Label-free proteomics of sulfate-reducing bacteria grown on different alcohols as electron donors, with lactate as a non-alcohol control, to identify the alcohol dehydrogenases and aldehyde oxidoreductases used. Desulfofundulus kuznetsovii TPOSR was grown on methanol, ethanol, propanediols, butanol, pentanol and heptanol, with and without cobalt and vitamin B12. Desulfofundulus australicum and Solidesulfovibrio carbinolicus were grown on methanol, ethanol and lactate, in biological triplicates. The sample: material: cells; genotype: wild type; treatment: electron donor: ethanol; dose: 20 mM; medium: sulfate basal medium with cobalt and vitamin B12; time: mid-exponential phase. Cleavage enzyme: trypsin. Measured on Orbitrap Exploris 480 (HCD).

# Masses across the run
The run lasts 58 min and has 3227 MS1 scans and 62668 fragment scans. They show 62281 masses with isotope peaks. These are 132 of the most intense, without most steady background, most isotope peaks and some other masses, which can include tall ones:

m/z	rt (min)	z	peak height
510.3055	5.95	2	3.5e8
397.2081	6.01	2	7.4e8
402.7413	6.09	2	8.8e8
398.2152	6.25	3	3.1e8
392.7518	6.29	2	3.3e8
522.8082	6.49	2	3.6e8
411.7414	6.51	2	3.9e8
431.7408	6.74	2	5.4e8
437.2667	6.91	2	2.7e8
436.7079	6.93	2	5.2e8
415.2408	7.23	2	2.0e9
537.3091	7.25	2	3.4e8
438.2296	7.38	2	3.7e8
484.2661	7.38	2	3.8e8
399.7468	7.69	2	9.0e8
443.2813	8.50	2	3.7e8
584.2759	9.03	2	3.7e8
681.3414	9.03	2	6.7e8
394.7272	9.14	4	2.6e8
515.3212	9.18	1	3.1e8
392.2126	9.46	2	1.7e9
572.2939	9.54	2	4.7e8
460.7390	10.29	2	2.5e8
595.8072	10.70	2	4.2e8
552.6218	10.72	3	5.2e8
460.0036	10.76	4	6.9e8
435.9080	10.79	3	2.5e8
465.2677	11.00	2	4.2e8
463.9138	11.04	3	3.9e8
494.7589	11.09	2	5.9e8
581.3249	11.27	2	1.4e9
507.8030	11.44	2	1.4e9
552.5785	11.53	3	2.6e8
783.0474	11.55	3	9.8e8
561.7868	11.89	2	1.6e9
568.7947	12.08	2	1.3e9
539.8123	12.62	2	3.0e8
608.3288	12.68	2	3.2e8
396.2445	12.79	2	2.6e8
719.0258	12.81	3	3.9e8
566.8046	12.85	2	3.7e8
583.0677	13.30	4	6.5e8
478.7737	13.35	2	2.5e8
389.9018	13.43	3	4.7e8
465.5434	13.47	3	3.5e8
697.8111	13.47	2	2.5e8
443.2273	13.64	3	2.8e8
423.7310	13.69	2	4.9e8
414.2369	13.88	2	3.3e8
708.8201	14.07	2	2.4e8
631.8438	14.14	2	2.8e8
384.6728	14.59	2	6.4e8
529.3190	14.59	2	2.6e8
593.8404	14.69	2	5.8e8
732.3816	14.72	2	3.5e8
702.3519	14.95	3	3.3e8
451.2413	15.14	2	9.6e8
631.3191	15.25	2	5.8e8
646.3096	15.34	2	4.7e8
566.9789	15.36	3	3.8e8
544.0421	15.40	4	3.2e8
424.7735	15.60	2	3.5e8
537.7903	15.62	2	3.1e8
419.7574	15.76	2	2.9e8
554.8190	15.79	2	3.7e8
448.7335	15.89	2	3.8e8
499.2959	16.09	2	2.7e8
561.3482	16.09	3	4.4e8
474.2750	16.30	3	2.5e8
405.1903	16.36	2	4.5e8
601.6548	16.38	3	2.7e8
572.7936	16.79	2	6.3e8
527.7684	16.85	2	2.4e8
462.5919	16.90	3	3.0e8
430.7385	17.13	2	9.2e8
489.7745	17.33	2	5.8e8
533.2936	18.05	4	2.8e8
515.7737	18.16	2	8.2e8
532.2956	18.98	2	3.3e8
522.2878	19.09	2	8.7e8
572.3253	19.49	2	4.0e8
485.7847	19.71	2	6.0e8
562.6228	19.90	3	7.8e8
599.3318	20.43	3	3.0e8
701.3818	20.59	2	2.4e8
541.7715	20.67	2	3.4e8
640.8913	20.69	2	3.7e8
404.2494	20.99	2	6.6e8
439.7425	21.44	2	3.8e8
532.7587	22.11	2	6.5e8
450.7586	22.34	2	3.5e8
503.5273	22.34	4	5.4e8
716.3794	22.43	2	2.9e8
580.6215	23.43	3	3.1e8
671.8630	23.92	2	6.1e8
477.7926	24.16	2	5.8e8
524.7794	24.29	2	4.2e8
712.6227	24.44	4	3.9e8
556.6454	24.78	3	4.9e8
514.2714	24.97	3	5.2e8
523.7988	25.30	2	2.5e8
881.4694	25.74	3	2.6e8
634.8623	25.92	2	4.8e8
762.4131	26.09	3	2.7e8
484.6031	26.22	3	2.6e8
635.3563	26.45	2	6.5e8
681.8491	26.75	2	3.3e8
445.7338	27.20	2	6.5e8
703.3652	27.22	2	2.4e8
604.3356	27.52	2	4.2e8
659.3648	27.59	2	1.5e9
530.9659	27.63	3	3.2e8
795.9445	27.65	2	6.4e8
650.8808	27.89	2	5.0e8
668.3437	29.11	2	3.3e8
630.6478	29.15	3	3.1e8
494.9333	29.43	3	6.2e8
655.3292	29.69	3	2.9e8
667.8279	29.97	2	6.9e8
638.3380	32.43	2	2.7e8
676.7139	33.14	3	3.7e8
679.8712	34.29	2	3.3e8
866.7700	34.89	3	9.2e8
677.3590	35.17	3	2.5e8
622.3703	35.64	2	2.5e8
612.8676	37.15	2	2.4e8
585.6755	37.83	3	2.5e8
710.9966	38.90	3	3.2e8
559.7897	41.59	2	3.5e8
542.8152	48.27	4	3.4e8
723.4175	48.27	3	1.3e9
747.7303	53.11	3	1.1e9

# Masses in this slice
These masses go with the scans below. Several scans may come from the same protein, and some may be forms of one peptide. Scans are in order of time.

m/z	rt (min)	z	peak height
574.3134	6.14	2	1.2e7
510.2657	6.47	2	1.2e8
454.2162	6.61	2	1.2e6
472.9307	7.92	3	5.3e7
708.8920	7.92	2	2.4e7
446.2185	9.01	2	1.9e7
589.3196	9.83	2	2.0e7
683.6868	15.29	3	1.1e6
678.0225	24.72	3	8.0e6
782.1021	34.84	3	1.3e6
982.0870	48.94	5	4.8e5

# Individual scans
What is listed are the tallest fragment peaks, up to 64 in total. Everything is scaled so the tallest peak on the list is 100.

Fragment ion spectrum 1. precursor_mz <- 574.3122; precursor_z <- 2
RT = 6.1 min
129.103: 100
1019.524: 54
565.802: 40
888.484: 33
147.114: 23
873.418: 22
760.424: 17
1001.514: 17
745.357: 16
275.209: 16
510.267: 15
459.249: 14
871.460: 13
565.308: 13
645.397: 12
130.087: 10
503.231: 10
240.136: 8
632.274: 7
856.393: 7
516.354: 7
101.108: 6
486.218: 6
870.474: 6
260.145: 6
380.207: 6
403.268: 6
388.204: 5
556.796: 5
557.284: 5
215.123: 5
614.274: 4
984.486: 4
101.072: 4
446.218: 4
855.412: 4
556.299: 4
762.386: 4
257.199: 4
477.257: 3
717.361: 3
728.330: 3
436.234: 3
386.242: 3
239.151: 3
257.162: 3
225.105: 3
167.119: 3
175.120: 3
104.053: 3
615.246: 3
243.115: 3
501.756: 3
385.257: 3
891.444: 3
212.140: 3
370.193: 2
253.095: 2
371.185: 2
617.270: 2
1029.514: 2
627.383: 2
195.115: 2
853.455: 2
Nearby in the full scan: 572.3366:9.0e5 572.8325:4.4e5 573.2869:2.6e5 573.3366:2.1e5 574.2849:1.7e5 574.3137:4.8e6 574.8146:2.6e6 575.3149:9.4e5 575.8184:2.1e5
Peak assignments: 147.114 y1; 275.209 y2; 403.268 y3; 516.354 y4; 645.397 y5; 760.424 y6; 888.484 y7; 1019.524 y8; 510.267 y8++; 260.145 b2; 388.204 b3; 503.231 b4; 632.274 b5; 745.357 b6; 873.418 b7; 1001.514 b8; 129.103 y1-H2O; 130.087 y1-NH3; 257.199 y2-H2O; 385.257 y3-H2O; 386.242 y3-NH3; 627.383 y5-H2O; 870.474 y7-H2O; 871.460 y7-NH3; 436.234 y7-NH3++; 501.756 y8-NH3++; 243.115 b2-NH3; 370.193 b3-H2O; 615.246 b5-NH3; 728.330 b6-NH3; 855.412 b7-H2O; 856.393 b7-NH3; 984.486 b8-NH3; 101.108 a1; 717.361 a6; 565.308 p-H2O++; 565.802 p-NH3++; 257.162 int(QK); 101.072 Q immonium; 104.053 M immonium
Proposed sequence: KMQDELQKK, 0.99
Source protein: Molecular chaperone Skp (C3Y92_03375, A0A4P6HIT8, Solidesulfovibrio carbinolicus)

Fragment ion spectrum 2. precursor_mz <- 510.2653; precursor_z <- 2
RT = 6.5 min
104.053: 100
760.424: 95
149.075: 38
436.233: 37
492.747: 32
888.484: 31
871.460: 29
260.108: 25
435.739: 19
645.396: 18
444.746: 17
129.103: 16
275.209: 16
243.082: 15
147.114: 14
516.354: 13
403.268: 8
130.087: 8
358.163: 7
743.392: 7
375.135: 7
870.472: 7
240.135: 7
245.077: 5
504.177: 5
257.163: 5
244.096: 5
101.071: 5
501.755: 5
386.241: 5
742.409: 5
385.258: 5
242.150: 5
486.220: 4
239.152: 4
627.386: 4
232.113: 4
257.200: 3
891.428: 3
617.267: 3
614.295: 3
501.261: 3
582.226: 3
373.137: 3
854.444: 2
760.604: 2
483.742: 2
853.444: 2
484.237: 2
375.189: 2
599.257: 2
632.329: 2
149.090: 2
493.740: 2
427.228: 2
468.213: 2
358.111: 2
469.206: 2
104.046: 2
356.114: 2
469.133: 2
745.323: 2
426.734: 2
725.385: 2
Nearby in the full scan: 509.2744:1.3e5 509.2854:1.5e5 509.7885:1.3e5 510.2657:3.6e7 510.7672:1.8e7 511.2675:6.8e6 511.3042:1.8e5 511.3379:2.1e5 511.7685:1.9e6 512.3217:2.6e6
Relative to scan 1, the neutral mass is about 128.09 Da lighter. Recurring here: scan 1's y1, y2, y3, y4, y5, y6 and y7. Shifted by that mass: scan 1's b3 to 260.108 (b2 here), b4 to 375.135 (b3 here), b5 to 504.177 (b4 here), b6 to 617.267 (b5 here), b7 to 745.323 (b6 here).
Peak assignments: 147.114 y1; 275.209 y2; 403.268 y3; 516.354 y4; 645.396 y5; 760.424 y6; 888.484 y7; 444.746 y7++; 260.108 b2; 375.135 b3; 504.177 b4; 617.267 b5; 745.323 b6; 129.103 y1-H2O; 130.087 y1-NH3; 257.200 y2-H2O; 385.258 y3-H2O; 386.241 y3-NH3; 627.386 y5-H2O; 742.409 y6-H2O; 743.392 y6-NH3; 870.472 y7-H2O; 871.460 y7-NH3; 435.739 y7-H2O++; 436.233 y7-NH3++; 243.082 b2-NH3; 358.111 b3-NH3; 599.257 b5-H2O; 232.113 a2; 501.261 p-H2O++; 501.755 p-NH3++; 242.150 int(LQ); 244.096 int(QD); 245.077 int(DE); 257.163 int(QK); 358.163 int(DEL); 373.137 int(QDE); 486.220 int(QDEL); 101.071 Q immonium; 104.053 M immonium
Proposed sequence: MQDELQKK, 0.99
Source protein: Molecular chaperone Skp (C3Y92_03375, A0A4P6HIT8, Solidesulfovibrio carbinolicus)

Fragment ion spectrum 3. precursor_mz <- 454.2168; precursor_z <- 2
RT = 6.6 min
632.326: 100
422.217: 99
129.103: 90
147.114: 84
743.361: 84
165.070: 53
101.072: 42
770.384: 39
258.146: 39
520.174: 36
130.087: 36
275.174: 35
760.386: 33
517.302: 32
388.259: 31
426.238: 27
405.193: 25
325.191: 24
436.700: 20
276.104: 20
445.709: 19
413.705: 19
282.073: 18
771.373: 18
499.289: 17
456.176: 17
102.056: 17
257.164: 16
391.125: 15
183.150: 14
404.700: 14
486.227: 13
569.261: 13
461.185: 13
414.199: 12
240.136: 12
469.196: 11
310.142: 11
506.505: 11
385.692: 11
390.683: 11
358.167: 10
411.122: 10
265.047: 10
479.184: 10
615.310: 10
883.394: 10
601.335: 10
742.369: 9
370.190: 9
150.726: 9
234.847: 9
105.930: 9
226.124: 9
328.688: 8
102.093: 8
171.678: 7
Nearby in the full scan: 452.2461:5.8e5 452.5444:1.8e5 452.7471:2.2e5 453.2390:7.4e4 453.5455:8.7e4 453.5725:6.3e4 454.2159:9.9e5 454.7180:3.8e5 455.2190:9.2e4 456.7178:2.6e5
Peak assignments: 147.114 y1; 275.174 y2; 388.259 y3; 517.302 y4; 632.326 y5; 760.386 y6; 276.104 b2; 391.125 b3; 520.174 b4; 129.103 y1-H2O; 130.087 y1-NH3; 257.164 y2-H2O; 258.146 y2-NH3; 499.289 y4-H2O; 615.310 y5-NH3; 742.369 y6-H2O; 743.361 y6-NH3; 456.176 b4-CH4SO; 569.261 b5-CH4SO; 422.217 p-CH4SO++; 445.709 p-NH3++; 101.072 Q immonium; 102.056 E immonium
Proposed sequence: M(ox)QDELQK, 0.98
Source protein: Molecular chaperone Skp (C3Y92_03375, A0A4P6HIT8, Solidesulfovibrio carbinolicus)

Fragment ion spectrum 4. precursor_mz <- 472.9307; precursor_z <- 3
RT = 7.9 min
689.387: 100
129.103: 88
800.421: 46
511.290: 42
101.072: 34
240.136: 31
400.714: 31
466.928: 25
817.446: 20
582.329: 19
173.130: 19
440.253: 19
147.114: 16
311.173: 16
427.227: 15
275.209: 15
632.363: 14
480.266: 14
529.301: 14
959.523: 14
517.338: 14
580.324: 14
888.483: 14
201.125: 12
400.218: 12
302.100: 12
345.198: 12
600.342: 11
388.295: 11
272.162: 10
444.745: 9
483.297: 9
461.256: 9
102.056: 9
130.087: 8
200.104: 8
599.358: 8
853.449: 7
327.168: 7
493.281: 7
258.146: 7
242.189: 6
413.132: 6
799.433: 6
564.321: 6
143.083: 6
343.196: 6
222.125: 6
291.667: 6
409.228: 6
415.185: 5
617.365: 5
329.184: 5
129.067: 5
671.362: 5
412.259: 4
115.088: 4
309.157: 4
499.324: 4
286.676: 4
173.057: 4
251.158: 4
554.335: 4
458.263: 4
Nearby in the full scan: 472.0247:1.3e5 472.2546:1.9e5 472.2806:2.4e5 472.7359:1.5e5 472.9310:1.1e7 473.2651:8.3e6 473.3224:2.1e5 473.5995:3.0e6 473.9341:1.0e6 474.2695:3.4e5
Peak assignments: 147.114 y1; 275.209 y2; 388.295 y3; 517.338 y4; 632.363 y5; 689.387 y6; 345.198 y6++; 817.446 y7; 409.228 y7++; 888.483 y8; 444.745 y8++; 959.523 y9; 480.266 y9++; 580.324 y11++; 258.146 b2; 458.263 b4; 529.301 b5; 600.342 b6; 129.103 y1-H2O; 130.087 y1-NH3; 499.324 y4-H2O; 799.433 y7-H2O; 800.421 y7-NH3; 400.218 y7-H2O++; 400.714 y7-NH3++; 240.136 b2-H2O; 327.168 b3-H2O; 440.253 b4-H2O; 511.290 b5-H2O; 582.329 b6-H2O; 291.667 b6-H2O++; 102.056 a1; 466.928 p-H2O+++; 115.088 int(AA-CO); 143.083 int(AA); 173.057 int(GD); 173.130 int(SL-CO); 200.104 int(AQ); 201.125 int(SL); 242.189 int(LK); 272.162 int(SLA); 302.100 int(GDE); 415.185 int(GDEL); 101.072 Q immonium
Proposed sequence: EKSLAAQGDELKK, 0.99
Source protein: Molecular chaperone Skp (C3Y92_03375, A0A4P6HIT8, Solidesulfovibrio carbinolicus)

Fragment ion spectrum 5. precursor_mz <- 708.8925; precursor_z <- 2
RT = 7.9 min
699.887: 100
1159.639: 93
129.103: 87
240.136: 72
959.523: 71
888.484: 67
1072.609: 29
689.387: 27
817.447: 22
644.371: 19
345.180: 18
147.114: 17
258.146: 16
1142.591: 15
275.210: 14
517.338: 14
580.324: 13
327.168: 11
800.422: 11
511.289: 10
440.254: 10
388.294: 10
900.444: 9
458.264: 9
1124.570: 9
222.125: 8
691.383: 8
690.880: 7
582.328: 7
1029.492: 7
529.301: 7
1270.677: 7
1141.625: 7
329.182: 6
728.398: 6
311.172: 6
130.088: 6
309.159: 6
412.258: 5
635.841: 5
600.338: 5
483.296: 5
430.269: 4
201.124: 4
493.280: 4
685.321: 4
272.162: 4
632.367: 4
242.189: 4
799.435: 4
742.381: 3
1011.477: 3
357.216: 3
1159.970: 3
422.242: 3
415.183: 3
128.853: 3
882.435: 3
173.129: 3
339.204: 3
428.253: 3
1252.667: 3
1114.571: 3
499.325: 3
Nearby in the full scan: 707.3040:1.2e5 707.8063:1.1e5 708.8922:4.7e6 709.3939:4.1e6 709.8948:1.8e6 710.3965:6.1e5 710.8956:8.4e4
The same neutral mass as scan 4, at another charge and at about the same time. Recurring here: scan 4's y3, y4, y5, y6, y7, y8, y9 and y11++.
Peak assignments: 147.114 y1; 275.210 y2; 388.294 y3; 517.338 y4; 632.367 y5; 689.387 y6; 817.447 y7; 888.484 y8; 959.523 y9; 1072.609 y10; 1159.639 y11; 580.324 y11++; 644.371 y12++; 258.146 b2; 345.180 b3; 458.264 b4; 529.301 b5; 600.338 b6; 728.398 b7; 900.444 b9; 1029.492 b10; 1270.677 b12; 635.841 b12++; 129.103 y1-H2O; 130.088 y1-NH3; 499.325 y4-H2O; 799.435 y7-H2O; 800.422 y7-NH3; 1141.625 y11-H2O; 240.136 b2-H2O; 327.168 b3-H2O; 440.254 b4-H2O; 511.289 b5-H2O; 582.328 b6-H2O; 882.435 b9-H2O; 1011.477 b10-H2O; 1124.570 b11-H2O; 1252.667 b12-H2O; 430.269 a4; 699.887 p-H2O++; 173.129 int(SL-CO); 201.124 int(SL); 242.189 int(LK); 272.162 int(SLA); 415.183 int(GDEL)
Proposed sequence: EKSLAAQGDELKK, 0.99
Source protein: Molecular chaperone Skp (C3Y92_03375, A0A4P6HIT8, Solidesulfovibrio carbinolicus)

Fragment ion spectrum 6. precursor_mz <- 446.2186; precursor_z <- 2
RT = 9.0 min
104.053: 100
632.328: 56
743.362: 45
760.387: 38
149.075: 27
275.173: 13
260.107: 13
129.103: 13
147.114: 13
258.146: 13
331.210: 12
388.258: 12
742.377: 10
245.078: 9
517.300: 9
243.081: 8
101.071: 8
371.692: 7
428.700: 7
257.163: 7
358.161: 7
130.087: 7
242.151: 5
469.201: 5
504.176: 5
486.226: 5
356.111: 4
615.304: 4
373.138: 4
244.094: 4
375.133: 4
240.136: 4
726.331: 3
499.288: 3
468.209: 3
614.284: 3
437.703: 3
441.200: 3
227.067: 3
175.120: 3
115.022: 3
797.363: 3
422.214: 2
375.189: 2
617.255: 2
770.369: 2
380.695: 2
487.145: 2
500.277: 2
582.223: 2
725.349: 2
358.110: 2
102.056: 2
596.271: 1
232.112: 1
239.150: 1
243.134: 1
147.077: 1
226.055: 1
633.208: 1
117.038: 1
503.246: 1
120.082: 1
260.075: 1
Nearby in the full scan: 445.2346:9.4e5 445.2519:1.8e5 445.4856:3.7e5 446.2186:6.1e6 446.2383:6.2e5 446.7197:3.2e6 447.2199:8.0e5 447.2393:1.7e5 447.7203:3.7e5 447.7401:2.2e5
Against scan 3, the neutral mass is about 16.00 Da lighter. Shared peaks include scan 3's y1, y2, y3, y4, y5 and y6. Shifted by that mass: that scan's b2 to 260.107, b3 to 375.133, b4 to 504.176.
Peak assignments: 147.114 y1; 275.173 y2; 388.258 y3; 517.300 y4; 632.328 y5; 760.387 y6; 380.695 y6++; 260.107 b2; 375.133 b3; 504.176 b4; 617.255 b5; 129.103 y1-H2O; 130.087 y1-NH3; 257.163 y2-H2O; 258.146 y2-NH3; 499.288 y4-H2O; 500.277 y4-NH3; 615.304 y5-NH3; 742.377 y6-H2O; 743.362 y6-NH3; 371.692 y6-H2O++; 243.081 b2-NH3; 358.110 b3-NH3; 487.145 b4-NH3; 232.112 a2; 437.703 p-NH3++; 227.067 int(DE-H2O); 242.151 int(LQ); 243.134 int(EL); 244.094 int(QD); 245.078 int(DE); 358.161 int(DEL); 373.138 int(QDE); 101.071 Q immonium; 102.056 E immonium; 104.053 M immonium
Proposed sequence: MQDELQK, 0.95
Source protein: Molecular chaperone Skp (C3Y92_03375, A0A4P6HIT8, Solidesulfovibrio carbinolicus)

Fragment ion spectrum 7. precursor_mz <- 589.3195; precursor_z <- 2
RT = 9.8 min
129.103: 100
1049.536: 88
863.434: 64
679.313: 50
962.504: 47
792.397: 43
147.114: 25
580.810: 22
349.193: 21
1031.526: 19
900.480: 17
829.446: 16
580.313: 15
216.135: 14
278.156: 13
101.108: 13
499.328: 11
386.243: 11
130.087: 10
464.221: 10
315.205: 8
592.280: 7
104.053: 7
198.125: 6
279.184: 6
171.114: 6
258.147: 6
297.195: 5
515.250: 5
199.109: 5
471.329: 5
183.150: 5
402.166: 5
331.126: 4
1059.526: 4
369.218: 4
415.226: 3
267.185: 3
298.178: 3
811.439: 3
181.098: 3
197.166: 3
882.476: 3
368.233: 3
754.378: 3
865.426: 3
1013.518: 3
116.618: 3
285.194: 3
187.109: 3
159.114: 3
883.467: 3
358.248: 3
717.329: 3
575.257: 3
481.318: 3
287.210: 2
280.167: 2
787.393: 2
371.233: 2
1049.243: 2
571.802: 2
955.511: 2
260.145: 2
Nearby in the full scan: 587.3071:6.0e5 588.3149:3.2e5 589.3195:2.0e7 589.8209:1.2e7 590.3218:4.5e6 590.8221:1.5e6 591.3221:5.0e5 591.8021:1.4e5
Peak assignments: 147.114 y1; 278.156 y2; 349.193 y3; 464.221 y4; 592.280 y5; 679.313 y6; 792.397 y7; 863.434 y8; 962.504 y9; 1049.536 y10; 216.135 b2; 315.205 b3; 386.243 b4; 499.328 b5; 829.446 b8; 415.226 b8++; 900.480 b9; 1031.526 b10; 129.103 y1-H2O; 130.087 y1-NH3; 260.145 y2-H2O; 575.257 y5-NH3; 198.125 b2-H2O; 199.109 b2-NH3; 297.195 b3-H2O; 298.178 b3-NH3; 368.233 b4-H2O; 369.218 b4-NH3; 481.318 b5-H2O; 811.439 b8-H2O; 882.476 b9-H2O; 1013.518 b10-H2O; 101.108 a1; 287.210 a3; 358.248 a4; 471.329 a5; 580.313 p-H2O++; 580.810 p-NH3++; 159.114 int(SV-CO); 171.114 int(VA); 187.109 int(SV); 258.147 int(SVA); 331.126 int(SQD); 371.233 int(SVAL); 402.166 int(SQDA); 104.053 M immonium
Proposed sequence: KSVALSQDAMK, 0.99
Source protein: Molecular chaperone Skp (C3Y92_03375, A0A4P6HIT8, Solidesulfovibrio carbinolicus)

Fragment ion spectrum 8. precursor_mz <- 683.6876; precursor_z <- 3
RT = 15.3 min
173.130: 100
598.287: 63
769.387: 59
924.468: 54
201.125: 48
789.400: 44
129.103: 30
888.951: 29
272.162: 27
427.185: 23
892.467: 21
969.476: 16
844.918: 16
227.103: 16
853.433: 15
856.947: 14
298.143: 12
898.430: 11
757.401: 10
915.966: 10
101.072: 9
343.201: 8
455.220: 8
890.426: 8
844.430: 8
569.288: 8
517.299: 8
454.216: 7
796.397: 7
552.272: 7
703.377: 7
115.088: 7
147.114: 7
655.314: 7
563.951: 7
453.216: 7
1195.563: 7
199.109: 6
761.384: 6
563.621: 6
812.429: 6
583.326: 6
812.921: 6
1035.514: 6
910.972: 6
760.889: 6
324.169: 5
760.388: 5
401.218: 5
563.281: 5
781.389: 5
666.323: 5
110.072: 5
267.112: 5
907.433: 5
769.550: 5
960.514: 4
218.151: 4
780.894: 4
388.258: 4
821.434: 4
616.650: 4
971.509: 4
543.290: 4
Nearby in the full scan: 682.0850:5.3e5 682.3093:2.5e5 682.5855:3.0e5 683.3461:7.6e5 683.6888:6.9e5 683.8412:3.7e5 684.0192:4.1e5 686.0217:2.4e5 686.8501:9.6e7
Peak assignments: 147.114 y1; 388.258 y3; 517.299 y4; 760.388 y6; 907.433 y7; 454.216 y7++; 1035.514 y8; 703.377 y11++; 760.889 y12++; 789.400 y13++; 853.433 y14++; 888.951 y15++; 924.468 y16++; 616.650 y16+++; 201.125 b2; 272.162 b3; 343.201 b4; 129.103 y1-H2O; 757.401 y13-CH4SO++; 780.894 y13-NH3++; 821.434 y14-CH4SO++; 844.430 y14-H2O++; 844.918 y14-NH3++; 856.947 y15-CH4SO++; 892.467 y16-CH4SO++; 173.130 a2; 101.072 Q immonium; 781.389 y13-NH3++ iso1
Proposed sequence: SLAAQGDELKKM(ox)QDELQK with an M+1 precursor, 0.99
Source protein: Molecular chaperone Skp (C3Y92_03375, A0A4P6HIT8, Solidesulfovibrio carbinolicus)

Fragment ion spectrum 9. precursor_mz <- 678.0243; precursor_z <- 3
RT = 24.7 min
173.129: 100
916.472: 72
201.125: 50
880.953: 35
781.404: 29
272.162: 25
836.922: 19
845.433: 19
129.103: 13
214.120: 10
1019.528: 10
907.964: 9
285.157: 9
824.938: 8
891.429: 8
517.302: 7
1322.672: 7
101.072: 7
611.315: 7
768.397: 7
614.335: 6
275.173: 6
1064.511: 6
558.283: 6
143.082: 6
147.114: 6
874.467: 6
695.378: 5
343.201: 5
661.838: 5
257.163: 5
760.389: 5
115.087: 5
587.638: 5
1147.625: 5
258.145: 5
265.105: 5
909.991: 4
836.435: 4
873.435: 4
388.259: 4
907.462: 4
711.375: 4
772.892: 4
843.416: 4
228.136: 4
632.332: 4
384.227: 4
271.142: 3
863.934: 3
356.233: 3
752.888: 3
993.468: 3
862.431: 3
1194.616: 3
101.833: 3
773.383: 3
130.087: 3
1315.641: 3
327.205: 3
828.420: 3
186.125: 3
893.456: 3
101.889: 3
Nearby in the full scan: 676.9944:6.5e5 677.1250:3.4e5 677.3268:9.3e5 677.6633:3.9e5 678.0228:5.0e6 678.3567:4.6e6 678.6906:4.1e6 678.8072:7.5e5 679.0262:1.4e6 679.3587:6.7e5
Against scan 6, this peptide measures about 1140.63 Da heavier. Shared peaks include scan 6's y1, y2, y3, y4, y5 and y6.
Peak assignments: 147.114 y1; 275.173 y2; 388.259 y3; 517.302 y4; 632.332 y5; 760.389 y6; 891.429 y7; 1019.528 y8; 1147.625 y9; 695.378 y11++; 752.888 y12++; 781.404 y13++; 845.433 y14++; 880.953 y15++; 587.638 y15+++; 916.472 y16++; 611.315 y16+++; 201.125 b2; 272.162 b3; 343.201 b4; 129.103 y1-H2O; 130.087 y1-NH3; 257.163 y2-H2O; 258.145 y2-NH3; 772.892 y13-NH3++; 836.435 y14-H2O++; 836.922 y14-NH3++; 907.462 y16-H2O++; 907.964 y16-NH3++; 173.129 a2; 115.087 int(AA-CO); 143.082 int(AA); 271.142 int(AAQ); 384.227 int(LAAQ); 101.072 Q immonium
Proposed sequence: SLAAQGDELKKMQDELQK, 0.99
Source protein: Molecular chaperone Skp (C3Y92_03375, A0A4P6HIT8, Solidesulfovibrio carbinolicus)

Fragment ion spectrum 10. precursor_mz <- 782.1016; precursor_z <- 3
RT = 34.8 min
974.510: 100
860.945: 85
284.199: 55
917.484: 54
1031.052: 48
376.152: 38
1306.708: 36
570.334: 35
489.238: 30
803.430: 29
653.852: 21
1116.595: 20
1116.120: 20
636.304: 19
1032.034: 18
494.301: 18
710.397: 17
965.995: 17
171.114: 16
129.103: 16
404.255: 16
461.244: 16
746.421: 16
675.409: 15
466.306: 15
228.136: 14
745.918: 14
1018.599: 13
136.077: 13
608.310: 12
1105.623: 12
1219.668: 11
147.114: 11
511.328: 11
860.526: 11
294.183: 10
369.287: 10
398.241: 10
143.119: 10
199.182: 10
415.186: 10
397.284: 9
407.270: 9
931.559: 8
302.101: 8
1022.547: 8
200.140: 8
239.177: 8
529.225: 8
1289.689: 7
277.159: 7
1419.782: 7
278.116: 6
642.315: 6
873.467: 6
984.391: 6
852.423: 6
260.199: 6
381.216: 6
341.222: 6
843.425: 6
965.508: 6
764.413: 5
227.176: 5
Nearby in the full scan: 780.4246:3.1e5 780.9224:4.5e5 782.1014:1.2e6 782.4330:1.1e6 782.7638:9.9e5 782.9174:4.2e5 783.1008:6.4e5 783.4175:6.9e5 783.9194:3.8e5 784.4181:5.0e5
Peak assignments: 147.114 y1; 260.199 y2; 404.255 y4; 675.409 y7; 860.526 y9; 931.559 y10; 1018.599 y11; 1105.623 y12; 1219.668 y13; 1306.708 y14; 653.852 y14++; 1419.782 y15; 710.397 y15++; 745.918 y16++; 803.430 y17++; 860.945 y18++; 917.484 y19++; 974.510 y20++; 1031.052 y21++; 171.114 b2; 284.199 b3; 397.284 b4; 511.328 b5; 129.103 y1-H2O; 1289.689 y14-NH3; 965.508 y20-H2O++; 965.995 y20-NH3++; 1022.547 y21-NH3++; 494.301 b5-NH3; 143.119 a2; 369.287 a4; 199.182 int(II-CO); 200.140 int(IN-CO); 227.176 int(II); 228.136 int(IN); 302.101 int(DDA); 341.222 int(IIN); 398.241 int(GIIN); 415.186 int(LDDA); 746.421 y16++ iso1
Proposed sequence: IGIINLDDALSNSSAGKSALGSLK, 0.99
Source protein: Molecular chaperone Skp (C3Y92_03375, A0A4P6HIT8, Solidesulfovibrio carbinolicus)

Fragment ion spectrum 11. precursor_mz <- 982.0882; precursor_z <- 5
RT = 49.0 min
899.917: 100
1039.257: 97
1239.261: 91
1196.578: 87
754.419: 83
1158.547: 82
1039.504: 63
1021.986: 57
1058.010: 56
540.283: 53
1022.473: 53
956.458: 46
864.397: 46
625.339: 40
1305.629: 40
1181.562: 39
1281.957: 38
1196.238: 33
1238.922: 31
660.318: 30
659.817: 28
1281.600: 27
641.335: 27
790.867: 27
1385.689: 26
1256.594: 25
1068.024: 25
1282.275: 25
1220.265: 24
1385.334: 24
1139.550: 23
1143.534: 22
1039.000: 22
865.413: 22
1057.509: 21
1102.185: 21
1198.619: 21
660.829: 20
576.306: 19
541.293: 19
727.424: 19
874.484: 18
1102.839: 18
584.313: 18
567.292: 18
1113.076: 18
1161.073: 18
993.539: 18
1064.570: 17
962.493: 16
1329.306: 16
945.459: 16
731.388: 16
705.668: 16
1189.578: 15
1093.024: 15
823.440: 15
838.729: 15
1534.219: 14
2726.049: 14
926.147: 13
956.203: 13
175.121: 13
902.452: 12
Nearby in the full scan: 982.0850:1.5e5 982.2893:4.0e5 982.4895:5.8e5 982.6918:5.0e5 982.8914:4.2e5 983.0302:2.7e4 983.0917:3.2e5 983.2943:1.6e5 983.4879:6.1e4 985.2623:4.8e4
Peak assignments: no ion series assigned
Proposed sequence: none found

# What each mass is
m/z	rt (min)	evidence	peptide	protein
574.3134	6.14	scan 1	KMQDELQKK	Molecular chaperone Skp (A0A4P6HIT8)
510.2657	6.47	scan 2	MQDELQKK	Molecular chaperone Skp (A0A4P6HIT8)
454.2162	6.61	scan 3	M(ox)QDELQK	Molecular chaperone Skp (A0A4P6HIT8)
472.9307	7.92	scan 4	EKSLAAQGDELKK	Molecular chaperone Skp (A0A4P6HIT8)
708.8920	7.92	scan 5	EKSLAAQGDELKK	Molecular chaperone Skp (A0A4P6HIT8)
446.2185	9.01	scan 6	MQDELQK	Molecular chaperone Skp (A0A4P6HIT8)
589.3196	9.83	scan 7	KSVALSQDAMK	Molecular chaperone Skp (A0A4P6HIT8)
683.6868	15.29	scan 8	SLAAQGDELKKM(ox)QDELQK with an M+1 precursor	Molecular chaperone Skp (A0A4P6HIT8)
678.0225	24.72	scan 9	SLAAQGDELKKMQDELQK	Molecular chaperone Skp (A0A4P6HIT8)
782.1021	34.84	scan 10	IGIINLDDALSNSSAGKSALGSLK	Molecular chaperone Skp (A0A4P6HIT8)
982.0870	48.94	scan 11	unlabelled	-

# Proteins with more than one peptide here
- Scans 1, 2, 3, 4, 5, 6, 7, 8, 9 and 10: 7 peptides of Molecular chaperone Skp (C3Y92_03375, A0A4P6HIT8, Solidesulfovibrio carbinolicus). These scans cover residues 26-49 and 56-86 of its 168 residues.